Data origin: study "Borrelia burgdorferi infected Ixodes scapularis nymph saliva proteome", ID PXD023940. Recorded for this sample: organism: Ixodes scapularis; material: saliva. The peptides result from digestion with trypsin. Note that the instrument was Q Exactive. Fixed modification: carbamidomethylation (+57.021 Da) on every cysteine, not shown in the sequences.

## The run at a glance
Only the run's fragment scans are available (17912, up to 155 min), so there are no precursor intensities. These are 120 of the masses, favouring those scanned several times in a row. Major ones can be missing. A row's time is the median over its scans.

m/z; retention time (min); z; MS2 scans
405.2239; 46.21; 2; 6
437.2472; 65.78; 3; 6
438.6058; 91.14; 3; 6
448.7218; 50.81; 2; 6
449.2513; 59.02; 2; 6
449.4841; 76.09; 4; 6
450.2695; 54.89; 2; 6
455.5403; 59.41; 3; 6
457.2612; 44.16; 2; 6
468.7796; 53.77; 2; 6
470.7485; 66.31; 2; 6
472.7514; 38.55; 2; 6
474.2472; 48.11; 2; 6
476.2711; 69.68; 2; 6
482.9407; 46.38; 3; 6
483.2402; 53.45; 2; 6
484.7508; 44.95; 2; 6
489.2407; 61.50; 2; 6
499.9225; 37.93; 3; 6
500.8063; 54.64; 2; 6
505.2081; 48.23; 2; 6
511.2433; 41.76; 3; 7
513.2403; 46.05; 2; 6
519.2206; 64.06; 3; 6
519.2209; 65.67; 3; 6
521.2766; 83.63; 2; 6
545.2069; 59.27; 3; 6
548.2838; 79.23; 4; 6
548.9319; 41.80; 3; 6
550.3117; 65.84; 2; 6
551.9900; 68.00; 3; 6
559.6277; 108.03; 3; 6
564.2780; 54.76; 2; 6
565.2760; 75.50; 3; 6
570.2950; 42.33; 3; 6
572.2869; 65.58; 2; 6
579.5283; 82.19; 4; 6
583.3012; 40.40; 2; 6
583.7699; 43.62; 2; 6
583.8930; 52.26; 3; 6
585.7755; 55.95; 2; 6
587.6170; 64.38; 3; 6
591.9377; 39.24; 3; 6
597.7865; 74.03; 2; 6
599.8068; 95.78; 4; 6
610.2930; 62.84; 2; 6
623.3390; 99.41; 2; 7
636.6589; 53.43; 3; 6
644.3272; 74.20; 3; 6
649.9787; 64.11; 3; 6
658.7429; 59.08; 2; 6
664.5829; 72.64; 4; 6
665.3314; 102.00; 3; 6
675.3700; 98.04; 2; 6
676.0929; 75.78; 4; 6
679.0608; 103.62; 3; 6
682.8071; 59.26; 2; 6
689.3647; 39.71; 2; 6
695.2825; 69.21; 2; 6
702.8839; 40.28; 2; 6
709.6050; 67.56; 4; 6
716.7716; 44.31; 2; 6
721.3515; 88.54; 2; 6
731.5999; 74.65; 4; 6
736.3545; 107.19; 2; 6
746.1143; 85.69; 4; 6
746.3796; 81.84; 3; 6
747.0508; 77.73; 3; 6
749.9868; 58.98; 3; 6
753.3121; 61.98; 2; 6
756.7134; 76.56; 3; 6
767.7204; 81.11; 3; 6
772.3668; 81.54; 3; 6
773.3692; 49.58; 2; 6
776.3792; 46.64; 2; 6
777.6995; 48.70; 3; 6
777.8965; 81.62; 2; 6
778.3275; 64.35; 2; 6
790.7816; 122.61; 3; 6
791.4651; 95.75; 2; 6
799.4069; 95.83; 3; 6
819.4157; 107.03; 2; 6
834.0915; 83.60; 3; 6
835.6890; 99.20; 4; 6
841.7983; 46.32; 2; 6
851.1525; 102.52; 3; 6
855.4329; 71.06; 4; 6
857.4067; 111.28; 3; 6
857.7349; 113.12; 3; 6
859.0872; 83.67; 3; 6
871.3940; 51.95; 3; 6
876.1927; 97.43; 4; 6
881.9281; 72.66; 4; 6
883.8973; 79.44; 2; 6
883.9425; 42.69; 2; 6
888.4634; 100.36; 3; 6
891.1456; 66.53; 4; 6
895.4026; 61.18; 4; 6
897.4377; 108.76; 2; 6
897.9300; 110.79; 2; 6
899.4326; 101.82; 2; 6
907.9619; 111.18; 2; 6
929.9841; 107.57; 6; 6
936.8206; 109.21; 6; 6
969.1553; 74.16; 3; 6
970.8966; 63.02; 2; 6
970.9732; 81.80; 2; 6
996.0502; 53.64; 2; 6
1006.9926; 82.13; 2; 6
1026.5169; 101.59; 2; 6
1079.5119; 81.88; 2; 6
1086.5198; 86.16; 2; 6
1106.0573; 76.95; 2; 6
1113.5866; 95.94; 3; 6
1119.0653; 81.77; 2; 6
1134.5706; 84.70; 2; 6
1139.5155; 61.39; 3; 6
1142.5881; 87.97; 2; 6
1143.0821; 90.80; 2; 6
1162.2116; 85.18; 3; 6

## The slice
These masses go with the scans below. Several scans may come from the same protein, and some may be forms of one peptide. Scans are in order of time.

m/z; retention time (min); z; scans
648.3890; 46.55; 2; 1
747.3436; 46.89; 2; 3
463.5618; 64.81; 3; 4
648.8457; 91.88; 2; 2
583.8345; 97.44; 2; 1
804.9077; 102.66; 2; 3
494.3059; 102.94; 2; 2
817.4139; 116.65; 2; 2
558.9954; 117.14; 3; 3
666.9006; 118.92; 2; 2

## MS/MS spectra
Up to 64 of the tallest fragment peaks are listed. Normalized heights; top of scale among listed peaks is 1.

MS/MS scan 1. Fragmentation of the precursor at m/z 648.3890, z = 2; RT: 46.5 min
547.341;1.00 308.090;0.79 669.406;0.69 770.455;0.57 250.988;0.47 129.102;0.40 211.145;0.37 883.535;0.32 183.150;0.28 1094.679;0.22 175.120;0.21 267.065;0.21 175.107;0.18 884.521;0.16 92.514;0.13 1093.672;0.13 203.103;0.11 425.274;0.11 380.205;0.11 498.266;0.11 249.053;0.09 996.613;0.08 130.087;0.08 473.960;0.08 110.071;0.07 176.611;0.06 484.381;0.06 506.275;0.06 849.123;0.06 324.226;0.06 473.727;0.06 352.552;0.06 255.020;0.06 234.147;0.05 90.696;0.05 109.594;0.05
Peptide: TTPLITPTAKPR 99%
Protein: Putative pdz domain-containing protein (A0A4D5RRB9)
Assignments: 175.107 a2, 175.120 y1, 183.150 int(PL-CO), 203.103 b2, 211.145 int(PL), 324.226 int(PLI), 425.274 int(TPLI), 547.341 y10^2+, 669.406 y6, 770.455 y7, 883.535 y8, 996.613 y9, 1093.672 y10

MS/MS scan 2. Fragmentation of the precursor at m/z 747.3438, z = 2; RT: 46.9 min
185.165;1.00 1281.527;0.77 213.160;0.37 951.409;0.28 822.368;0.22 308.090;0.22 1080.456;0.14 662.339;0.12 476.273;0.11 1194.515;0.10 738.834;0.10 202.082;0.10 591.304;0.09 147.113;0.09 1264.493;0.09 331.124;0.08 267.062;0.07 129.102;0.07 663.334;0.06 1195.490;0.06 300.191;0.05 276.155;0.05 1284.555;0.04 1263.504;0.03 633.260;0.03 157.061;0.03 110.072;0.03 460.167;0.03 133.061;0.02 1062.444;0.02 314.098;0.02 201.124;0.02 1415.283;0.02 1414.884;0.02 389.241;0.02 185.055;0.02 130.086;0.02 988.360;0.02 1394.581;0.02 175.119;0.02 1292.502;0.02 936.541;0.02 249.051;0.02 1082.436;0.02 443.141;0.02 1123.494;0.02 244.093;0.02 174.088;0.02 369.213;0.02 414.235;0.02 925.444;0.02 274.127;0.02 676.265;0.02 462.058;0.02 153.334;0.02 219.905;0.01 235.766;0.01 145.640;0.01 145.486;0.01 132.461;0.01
Peptide: VISNEECADSLEK 99%
Protein: Coagulation factor, putative (8028246, B7PDD5)
Assignments: 129.102 y1-H2O, 130.086 y1-NH3, 147.113 y1, 174.088 int(SN-CO), 185.165 a2, 201.124 int(IS), 202.082 int(SN), 213.160 b2, 244.093 int(NE), 276.155 y2, 300.191 b3, 331.124 int(SNE), 389.241 y3, 414.235 b4, 460.167 int(SNEE), 476.273 y4, 591.304 y5, 662.339 y6, 738.834 precursor-NH3^2+, 822.368 y7, 951.409 y8, 1062.444 y9-H2O, 1080.456 y9, 1264.493 y11-NH3, 1281.527 y11

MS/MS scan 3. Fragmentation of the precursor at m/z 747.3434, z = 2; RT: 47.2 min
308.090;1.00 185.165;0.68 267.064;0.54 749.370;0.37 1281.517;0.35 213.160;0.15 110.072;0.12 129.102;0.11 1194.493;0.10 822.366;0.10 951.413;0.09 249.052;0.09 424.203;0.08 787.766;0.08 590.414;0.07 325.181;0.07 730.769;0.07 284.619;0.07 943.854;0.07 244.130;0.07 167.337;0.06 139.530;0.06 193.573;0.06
Same precursor as scan 2 and at about the same time. Shared peaks include that scan's b2, y7, y8 and y11.
Peptide: VISNEECADSLEK 90%
Protein: Coagulation factor, putative (8028246, B7PDD5)
Assignments: 129.102 y1-H2O, 185.165 a2, 213.160 b2, 822.366 y7, 951.413 y8, 1194.493 y10, 1281.517 y11

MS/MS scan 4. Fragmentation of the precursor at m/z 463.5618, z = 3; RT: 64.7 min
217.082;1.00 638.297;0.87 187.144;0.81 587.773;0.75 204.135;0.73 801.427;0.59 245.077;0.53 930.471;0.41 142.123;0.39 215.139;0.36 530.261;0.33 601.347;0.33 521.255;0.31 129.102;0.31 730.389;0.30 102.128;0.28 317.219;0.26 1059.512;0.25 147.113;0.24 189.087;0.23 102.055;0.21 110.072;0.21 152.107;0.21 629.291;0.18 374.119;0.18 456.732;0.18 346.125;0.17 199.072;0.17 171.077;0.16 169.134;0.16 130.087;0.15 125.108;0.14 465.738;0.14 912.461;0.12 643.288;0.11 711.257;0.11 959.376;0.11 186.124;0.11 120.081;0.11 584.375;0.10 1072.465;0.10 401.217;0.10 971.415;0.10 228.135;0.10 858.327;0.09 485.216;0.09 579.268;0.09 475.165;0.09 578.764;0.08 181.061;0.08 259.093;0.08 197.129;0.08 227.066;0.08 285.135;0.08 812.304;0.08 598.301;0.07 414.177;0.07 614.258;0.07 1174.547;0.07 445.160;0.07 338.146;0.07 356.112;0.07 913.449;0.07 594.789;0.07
Peptide: LTDEEAEHFVAK 75%; or something unlisted 25%
Assignments: 102.055 Imm-E, 110.072 Imm-H, 120.081 Imm-F, 129.102 y1-H2O, 130.087 y1-NH3, 147.113 y1, 187.144 a2, 189.087 int(TD-CO), 197.129 b2-H2O, 199.072 int(TD-H2O), 215.139 b2, 217.082 int(TD), 227.066 int(DE-H2O), 245.077 int(DE), 259.093 int(EE), 285.135 int(HF), 317.219 y3, 338.146 int(AEH), 346.125 int(TDE), 356.112 int(DEE-H2O), 374.119 int(DEE), 401.217 y7^2+, 414.177 int(EHF), 445.160 int(DEEA), 456.732 y8-H2O^2+, 465.738 y8^2+, 475.165 int(TDEE), 485.216 int(AEHF), 521.255 y9-H2O^2+, 530.261 y9^2+, 578.764 y10-H2O^2+, 579.268 y10-H2O^2+ iso1, 587.773 y10^2+, 601.347 y5, 629.291 y11-H2O^2+, 638.297 y11^2+, 730.389 y6, 801.427 y7, 912.461 y8-H2O, 913.449 y8-NH3, 930.471 y8, 1059.512 y9, 1072.465 b9, 1174.547 y10

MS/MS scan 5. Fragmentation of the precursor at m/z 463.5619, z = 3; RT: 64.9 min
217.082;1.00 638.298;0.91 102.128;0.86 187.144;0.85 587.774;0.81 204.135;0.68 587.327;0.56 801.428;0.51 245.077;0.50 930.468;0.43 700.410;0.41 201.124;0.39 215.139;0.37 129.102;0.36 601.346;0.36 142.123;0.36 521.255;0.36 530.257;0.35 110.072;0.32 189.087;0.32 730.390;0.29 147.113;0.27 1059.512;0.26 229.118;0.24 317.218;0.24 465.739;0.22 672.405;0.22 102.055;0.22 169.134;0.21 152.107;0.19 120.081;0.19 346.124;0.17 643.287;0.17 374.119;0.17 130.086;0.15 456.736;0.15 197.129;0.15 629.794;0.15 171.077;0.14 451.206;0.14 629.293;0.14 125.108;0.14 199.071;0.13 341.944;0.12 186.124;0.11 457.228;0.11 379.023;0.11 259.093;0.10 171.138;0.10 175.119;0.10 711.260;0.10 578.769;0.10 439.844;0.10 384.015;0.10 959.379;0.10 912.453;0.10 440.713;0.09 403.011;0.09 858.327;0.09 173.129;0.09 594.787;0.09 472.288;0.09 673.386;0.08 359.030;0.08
Peptide: LTDEEAEHFVAK 75%; or something unlisted 25%
Assignments: 102.055 Imm-E, 110.072 Imm-H, 120.081 Imm-F, 129.102 y1-H2O, 130.086 y1-NH3, 147.113 y1, 187.144 a2, 189.087 int(TD-CO), 197.129 b2-H2O, 199.071 int(TD-H2O), 201.124 y2-NH3, 215.139 b2, 217.082 int(TD), 245.077 int(DE), 259.093 int(EE), 317.218 y3, 346.124 int(TDE), 374.119 int(DEE), 456.736 y8-H2O^2+, 457.228 y8-NH3^2+, 465.739 y8^2+, 521.255 y9-H2O^2+, 530.257 y9^2+, 578.769 y10-H2O^2+, 587.774 y10^2+, 601.346 y5, 629.293 y11-H2O^2+, 629.794 y11-H2O^2+ iso1, 638.298 y11^2+, 730.390 y6, 801.428 y7, 912.453 y8-H2O, 930.468 y8, 1059.512 y9

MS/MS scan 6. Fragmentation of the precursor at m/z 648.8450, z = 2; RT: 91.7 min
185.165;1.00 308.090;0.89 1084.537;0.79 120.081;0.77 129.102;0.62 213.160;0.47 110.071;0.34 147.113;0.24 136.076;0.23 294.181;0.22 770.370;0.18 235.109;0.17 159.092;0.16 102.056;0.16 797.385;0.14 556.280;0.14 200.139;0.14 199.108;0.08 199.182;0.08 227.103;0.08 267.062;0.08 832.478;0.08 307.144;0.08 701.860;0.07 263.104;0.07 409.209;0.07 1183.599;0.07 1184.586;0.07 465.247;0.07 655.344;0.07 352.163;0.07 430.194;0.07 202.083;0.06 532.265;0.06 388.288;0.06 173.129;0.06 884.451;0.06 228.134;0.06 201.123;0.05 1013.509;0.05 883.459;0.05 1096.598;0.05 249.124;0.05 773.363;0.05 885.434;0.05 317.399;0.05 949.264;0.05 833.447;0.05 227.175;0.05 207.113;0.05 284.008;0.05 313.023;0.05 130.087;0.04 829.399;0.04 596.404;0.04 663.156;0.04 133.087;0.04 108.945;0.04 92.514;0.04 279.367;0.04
Peptide: IVSNLDVFDFK 99%
Protein: Aldo-keto reductase, putative (IscW_ISCW002128, B7PCN1)
Assignments: 120.081 Imm-F, 129.102 y1-H2O, 130.087 y1-NH3, 147.113 y1, 185.165 a2, 200.139 int(NL-CO), 202.083 int(SN), 213.160 b2, 228.134 int(NL), 235.109 int(FD-CO), 263.104 int(FD), 294.181 y2, 409.209 y3, 430.194 int(SNLD), 556.280 y4, 655.344 y5, 770.370 y6, 883.459 y7, 1084.537 y9, 1183.599 y10

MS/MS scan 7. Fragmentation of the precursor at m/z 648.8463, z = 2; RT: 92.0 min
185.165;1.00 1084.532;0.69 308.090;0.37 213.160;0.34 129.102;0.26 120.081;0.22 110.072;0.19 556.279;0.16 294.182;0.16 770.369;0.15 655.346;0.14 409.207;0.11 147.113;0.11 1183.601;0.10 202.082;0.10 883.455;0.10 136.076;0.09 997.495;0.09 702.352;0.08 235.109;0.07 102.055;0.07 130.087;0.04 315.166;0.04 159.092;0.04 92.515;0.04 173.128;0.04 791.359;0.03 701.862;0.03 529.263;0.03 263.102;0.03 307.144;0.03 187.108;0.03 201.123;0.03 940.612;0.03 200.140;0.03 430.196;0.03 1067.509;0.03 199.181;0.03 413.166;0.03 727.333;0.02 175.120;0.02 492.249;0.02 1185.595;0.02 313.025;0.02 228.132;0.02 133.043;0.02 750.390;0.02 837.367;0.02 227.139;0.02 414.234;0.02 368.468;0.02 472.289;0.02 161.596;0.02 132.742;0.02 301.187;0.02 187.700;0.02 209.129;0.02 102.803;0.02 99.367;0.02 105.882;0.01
Same precursor as scan 6 and at about the same time. The peaks in common include that scan's y2, y3, y4, y5, y6, y7, y9 and y10.
Peptide: IVSNLDVFDFK 99%
Protein: Aldo-keto reductase, putative (IscW_ISCW002128, B7PCN1)
Assignments: 120.081 Imm-F, 129.102 y1-H2O, 130.087 y1-NH3, 147.113 y1, 185.165 a2, 187.108 int(VS), 202.082 int(SN), 213.160 b2, 235.109 int(FD-CO), 263.102 int(FD), 294.182 y2, 315.166 int(SNL), 409.207 y3, 414.234 b4, 430.196 int(SNLD), 556.279 y4, 655.346 y5, 770.369 y6, 883.455 y7, 997.495 y8, 1067.509 y9-NH3, 1084.532 y9, 1183.601 y10

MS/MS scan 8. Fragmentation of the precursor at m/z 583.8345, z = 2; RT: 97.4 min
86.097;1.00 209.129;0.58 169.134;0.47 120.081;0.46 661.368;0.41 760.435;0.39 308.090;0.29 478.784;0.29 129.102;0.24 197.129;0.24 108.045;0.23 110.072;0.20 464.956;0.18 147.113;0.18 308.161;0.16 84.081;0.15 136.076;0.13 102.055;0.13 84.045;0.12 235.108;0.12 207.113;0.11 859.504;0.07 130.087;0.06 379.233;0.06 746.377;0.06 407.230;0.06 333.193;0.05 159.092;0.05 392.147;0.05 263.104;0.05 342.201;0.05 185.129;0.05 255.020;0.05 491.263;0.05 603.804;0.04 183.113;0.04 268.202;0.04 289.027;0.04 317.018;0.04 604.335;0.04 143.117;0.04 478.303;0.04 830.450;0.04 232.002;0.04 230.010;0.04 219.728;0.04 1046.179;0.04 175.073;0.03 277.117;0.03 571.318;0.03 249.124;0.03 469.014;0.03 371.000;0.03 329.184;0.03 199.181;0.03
Peptide: [Gln->pyro-Glu]-QVPVVGLGTWK 99%
Protein: Aldo-keto reductase, putative (IscW_ISCW002128, B7PCN1)
Assignments: 84.045 a1, 84.081 Imm-K-NH3, 86.097 Imm-L/I, 129.102 y1-H2O, 130.087 y1-NH3, 147.113 y1, 159.092 Imm-W, 183.113 a2, 308.161 b3, 329.184 int(GLGT), 333.193 y2, 379.233 a4, 407.230 b4, 478.784 y9^2+, 491.263 y4, 661.368 y6, 760.435 y7, 859.504 y8

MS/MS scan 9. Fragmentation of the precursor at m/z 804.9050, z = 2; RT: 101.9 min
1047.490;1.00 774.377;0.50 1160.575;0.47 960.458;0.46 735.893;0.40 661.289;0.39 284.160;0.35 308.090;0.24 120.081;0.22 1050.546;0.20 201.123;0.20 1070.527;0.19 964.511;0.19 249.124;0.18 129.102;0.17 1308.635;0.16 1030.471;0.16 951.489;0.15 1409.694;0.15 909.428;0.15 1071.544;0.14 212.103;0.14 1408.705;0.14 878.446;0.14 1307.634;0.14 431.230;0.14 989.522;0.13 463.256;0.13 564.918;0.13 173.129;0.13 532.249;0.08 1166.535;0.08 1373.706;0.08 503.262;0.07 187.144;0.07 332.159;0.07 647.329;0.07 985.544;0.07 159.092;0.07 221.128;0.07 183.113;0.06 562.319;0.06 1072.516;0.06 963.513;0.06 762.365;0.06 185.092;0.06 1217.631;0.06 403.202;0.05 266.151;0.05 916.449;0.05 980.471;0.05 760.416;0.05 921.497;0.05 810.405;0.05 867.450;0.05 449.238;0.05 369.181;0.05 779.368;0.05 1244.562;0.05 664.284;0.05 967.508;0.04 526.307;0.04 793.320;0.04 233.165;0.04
Peptide: VTTFLSWIEENRN 99%
Protein: Coagulation factor, putative (8028246, B7PDD5)
Assignments: 120.081 Imm-F, 159.092 Imm-W, 173.129 a2, 183.113 b2-H2O, 201.123 b2, 221.128 int(TF-CO), 249.124 int(TF), 284.160 b3-H2O, 403.202 y3, 431.230 b4-H2O, 449.238 b4, 463.256 int(TTFL), 532.249 y4, 562.319 b5, 661.289 y5, 774.377 y6, 960.458 y7, 1030.471 y8-NH3, 1047.490 y8, 1160.575 y9, 1307.634 y10, 1308.635 y10 iso1, 1408.705 y11

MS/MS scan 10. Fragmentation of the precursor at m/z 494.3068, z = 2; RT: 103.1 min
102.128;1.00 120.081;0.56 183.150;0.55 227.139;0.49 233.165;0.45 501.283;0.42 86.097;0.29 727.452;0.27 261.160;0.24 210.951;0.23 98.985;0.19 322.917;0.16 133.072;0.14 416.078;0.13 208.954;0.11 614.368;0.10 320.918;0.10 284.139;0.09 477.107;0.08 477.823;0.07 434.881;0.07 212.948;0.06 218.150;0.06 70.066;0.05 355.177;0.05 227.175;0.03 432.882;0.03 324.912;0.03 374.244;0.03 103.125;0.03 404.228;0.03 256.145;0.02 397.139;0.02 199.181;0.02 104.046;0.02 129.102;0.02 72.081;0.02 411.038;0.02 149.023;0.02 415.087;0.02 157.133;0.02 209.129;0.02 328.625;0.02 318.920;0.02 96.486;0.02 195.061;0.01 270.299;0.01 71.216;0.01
Peptide: FLLLPWAK 80%; or something unlisted 20%
Protein: Aldo-keto reductase, putative (IscW_ISCW002128, B7PCN1), if the peptide is right
Assignments: 70.066 Imm-P, 86.097 Imm-L/I, 120.081 Imm-F, 129.102 y1-H2O, 218.150 y2, 233.165 a2, 261.160 b2, 355.177 int(PWA), 374.244 b3, 404.228 y3, 501.283 y4, 614.368 y5, 727.452 y6

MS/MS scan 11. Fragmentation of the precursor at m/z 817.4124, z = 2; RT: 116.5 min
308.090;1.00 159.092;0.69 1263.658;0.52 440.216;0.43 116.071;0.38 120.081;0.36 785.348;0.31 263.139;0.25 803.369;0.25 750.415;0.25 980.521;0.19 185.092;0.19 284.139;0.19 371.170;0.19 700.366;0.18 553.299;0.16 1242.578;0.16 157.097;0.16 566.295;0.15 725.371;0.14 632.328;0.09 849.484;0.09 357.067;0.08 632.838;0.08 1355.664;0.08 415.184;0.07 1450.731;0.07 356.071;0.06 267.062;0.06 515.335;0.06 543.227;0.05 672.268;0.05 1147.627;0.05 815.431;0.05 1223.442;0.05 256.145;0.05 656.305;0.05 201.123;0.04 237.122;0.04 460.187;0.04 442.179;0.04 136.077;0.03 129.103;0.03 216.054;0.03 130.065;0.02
Peptide: SPWPWMVAIFQGSK 90%
Protein: Coagulation factor, putative (8028246, B7PDD5)
Assignments: 120.081 Imm-F, 129.103 y1-H2O, 157.097 a2, 159.092 Imm-W, 185.092 b2, 256.145 int(PW-CO), 284.139 int(PW), 371.170 b3, 566.295 y5, 632.328 y11^2+, 725.371 y12^2+, 750.415 y7, 785.348 b6, 849.484 y8, 980.521 y9, 1263.658 y11

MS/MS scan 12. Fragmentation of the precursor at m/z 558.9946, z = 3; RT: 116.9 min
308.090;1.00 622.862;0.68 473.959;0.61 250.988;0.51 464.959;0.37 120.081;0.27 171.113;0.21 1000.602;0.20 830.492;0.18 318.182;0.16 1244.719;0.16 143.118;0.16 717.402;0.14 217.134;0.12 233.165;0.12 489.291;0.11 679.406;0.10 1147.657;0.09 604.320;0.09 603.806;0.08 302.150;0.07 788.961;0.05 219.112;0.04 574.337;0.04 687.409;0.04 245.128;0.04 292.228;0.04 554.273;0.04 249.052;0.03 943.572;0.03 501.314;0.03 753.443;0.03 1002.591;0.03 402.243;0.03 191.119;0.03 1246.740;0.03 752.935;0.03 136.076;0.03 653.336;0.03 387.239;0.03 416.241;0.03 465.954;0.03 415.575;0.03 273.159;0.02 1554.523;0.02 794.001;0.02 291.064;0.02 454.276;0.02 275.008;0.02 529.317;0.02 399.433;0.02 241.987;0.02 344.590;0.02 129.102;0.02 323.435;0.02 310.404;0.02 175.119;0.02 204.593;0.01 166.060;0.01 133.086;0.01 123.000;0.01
Peptide: VAFLPFGLLLDKWR 99%
Protein: Angiotensin-converting enzyme (IscW_ISCW016487, B7P1G7)
Assignments: 120.081 Imm-F, 143.118 a2, 171.113 b2, 175.119 y1, 191.119 int(AF-CO), 217.134 int(PF-CO), 219.112 int(AF), 245.128 int(PF), 302.150 int(PFG), 318.182 b3, 489.291 y3, 574.337 y9^2+, 604.320 y4, 622.862 y10^2+, 679.406 y11^2+, 717.402 y5, 752.935 y12^2+, 753.443 y12^2+ iso1, 830.492 y6, 943.572 y7, 1000.602 y8, 1147.657 y9, 1244.719 y10

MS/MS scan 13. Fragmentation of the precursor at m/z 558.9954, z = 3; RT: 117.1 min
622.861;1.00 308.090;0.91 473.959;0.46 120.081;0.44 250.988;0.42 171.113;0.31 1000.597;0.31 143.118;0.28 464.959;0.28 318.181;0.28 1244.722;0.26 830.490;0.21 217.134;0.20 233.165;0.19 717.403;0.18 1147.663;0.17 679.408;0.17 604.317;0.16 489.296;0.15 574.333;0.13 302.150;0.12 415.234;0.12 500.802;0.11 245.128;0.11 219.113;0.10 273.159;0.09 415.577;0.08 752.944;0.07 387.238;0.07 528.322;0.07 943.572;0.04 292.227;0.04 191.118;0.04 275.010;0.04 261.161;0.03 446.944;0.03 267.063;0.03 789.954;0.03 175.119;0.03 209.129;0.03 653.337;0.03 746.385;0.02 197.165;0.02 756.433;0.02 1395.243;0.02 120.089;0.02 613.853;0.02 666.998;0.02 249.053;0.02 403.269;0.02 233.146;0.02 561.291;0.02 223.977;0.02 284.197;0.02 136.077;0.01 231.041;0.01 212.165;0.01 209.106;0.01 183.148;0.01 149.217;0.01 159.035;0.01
The same precursor as scan 12 and at about the same time. Recurring here: that scan's y7, y8, y9, y9^2+, y10, y10^2+, y11^2+ and y12^2+.
Peptide: VAFLPFGLLLDKWR 99%
Protein: Angiotensin-converting enzyme (IscW_ISCW016487, B7P1G7)
Assignments: 120.081 Imm-F, 143.118 a2, 171.113 b2, 175.119 y1, 191.118 int(AF-CO), 217.134 int(PF-CO), 219.113 int(AF), 233.165 int(FL-CO), 245.128 int(PF), 261.161 int(FL), 284.197 int(GLL), 302.150 int(PFG), 318.181 b3, 415.234 int(LPFG), 489.296 y3, 500.802 y8^2+, 528.322 b5, 574.333 y9^2+, 604.317 y4, 613.853 y10-H2O^2+, 622.861 y10^2+, 679.408 y11^2+, 717.403 y5, 752.944 y12^2+, 830.490 y6, 943.572 y7, 1000.597 y8, 1147.663 y9, 1244.722 y10

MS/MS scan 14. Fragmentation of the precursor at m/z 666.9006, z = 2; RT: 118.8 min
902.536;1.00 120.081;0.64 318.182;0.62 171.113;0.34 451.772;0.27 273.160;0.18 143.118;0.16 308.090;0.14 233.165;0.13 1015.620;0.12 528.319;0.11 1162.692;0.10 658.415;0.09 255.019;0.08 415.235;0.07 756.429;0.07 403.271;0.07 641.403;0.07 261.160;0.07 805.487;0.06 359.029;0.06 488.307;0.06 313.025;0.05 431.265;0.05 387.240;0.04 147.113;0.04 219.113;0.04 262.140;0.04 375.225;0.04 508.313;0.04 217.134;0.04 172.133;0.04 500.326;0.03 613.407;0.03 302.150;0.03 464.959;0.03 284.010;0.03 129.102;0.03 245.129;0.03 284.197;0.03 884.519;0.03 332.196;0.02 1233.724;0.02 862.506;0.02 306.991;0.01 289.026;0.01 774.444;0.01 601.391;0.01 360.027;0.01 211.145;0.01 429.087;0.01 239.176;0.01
Relative to scan 12, the neutral mass is about 342.18 Da lighter. Recurring here: that scan's b2 and b3. Moved by the same mass: scan 12's y3 to 147.113 (y1 here), y4 to 262.140 (y2 here), y5 to 375.225 (y3 here), y6 to 488.307 (y4 here), y7 to 601.391 (y5 here).
Peptide: VAFLPFGLLLDK 99%
Protein: Angiotensin-converting enzyme (IscW_ISCW016487, B7P1G7)
Assignments: 120.081 Imm-F, 129.102 y1-H2O, 143.118 a2, 147.113 y1, 171.113 b2, 211.145 int(LP), 217.134 int(PF-CO), 219.113 int(AF), 233.165 int(FL-CO), 245.129 int(PF), 261.160 int(FL), 262.140 y2, 284.197 int(GLL), 302.150 int(PFG), 318.182 b3, 332.196 int(AFL), 375.225 y3, 403.271 a4, 415.235 int(LPFG), 431.265 b4, 451.772 y8^2+, 488.307 y4, 500.326 a5, 508.313 y9^2+, 528.319 b5, 601.391 y5, 641.403 int(PFGLLL), 658.415 y6, 805.487 y7, 884.519 y8-H2O, 902.536 y8, 1015.620 y9, 1162.692 y10, 1233.724 y11

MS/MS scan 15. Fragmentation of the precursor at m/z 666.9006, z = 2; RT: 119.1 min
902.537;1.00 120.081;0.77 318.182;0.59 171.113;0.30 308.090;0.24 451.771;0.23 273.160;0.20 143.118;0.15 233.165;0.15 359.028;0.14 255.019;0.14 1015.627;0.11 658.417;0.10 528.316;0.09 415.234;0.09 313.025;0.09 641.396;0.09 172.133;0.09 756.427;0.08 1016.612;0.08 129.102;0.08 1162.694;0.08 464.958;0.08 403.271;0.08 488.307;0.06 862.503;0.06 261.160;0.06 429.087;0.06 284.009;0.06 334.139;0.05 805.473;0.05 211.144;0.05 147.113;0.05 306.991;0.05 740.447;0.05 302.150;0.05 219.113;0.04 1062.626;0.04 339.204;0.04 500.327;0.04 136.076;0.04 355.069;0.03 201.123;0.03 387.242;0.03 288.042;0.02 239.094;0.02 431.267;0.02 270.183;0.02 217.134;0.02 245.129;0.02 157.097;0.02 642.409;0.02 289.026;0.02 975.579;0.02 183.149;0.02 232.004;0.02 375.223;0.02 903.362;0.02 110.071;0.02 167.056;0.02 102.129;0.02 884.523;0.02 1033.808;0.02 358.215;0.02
The same precursor as scan 14 and at about the same time. Shared peaks include scan 14's y3, y4, y6, y7, y8, y8^2+, y9 and y10.
Peptide: VAFLPFGLLLDK 99%
Protein: Angiotensin-converting enzyme (IscW_ISCW016487, B7P1G7)
Assignments: 120.081 Imm-F, 129.102 y1-H2O, 143.118 a2, 147.113 y1, 171.113 b2, 183.149 int(LP-CO), 211.144 int(LP), 217.134 int(PF-CO), 219.113 int(AF), 233.165 int(FL-CO), 245.129 int(PF), 261.160 int(FL), 302.150 int(PFG), 318.182 b3, 358.215 int(FLP), 375.223 y3, 403.271 a4, 415.234 int(LPFG), 431.267 b4, 451.771 y8^2+, 488.307 y4, 500.327 a5, 528.316 b5, 641.396 y6-NH3, 658.417 y6, 805.473 y7, 884.523 y8-H2O, 902.537 y8, 1015.627 y9, 1162.694 y10

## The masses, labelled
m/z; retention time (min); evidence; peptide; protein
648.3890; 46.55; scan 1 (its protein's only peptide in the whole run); TTPLITPTAKPR; Putative pdz domain-containing protein (A0A4D5RRB9) (rests on one peptide)
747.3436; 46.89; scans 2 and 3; VISNEECADSLEK; Coagulation factor, putative (B7PDD5)
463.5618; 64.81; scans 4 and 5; LTDEEAEHFVAK (uncertain); -
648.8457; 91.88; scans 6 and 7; IVSNLDVFDFK; Aldo-keto reductase, putative (B7PCN1)
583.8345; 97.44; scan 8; [Gln->pyro-Glu]-QVPVVGLGTWK; Aldo-keto reductase, putative (B7PCN1)
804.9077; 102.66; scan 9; VTTFLSWIEENRN; Coagulation factor, putative (B7PDD5)
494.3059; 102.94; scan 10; FLLLPWAK (uncertain); Aldo-keto reductase, putative (B7PCN1), if the peptide is right
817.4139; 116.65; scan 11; SPWPWMVAIFQGSK; Coagulation factor, putative (B7PDD5)
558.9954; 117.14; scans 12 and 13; VAFLPFGLLLDKWR; Angiotensin-converting enzyme (B7P1G7)
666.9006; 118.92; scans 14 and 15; VAFLPFGLLLDK; Angiotensin-converting enzyme (B7P1G7)

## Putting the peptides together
- Scans 2, 3, 9 and 11: 3 peptides of Coagulation factor, putative (8028246, B7PDD5). These scans cover residues 64-77, 203-215 and 283-295 of its 295 residues.
- Scans 6, 7 and 8: 2 peptides of Aldo-keto reductase, putative (IscW_ISCW002128, B7PCN1). These scans cover residues 15-25 and 271-281 of its 317 residues. Scan 10 may belong here too.
- Scans 12, 13, 14 and 15: 2 peptides of Angiotensin-converting enzyme (IscW_ISCW016487, B7P1G7). These scans cover residues 286-299 of its 320 residues.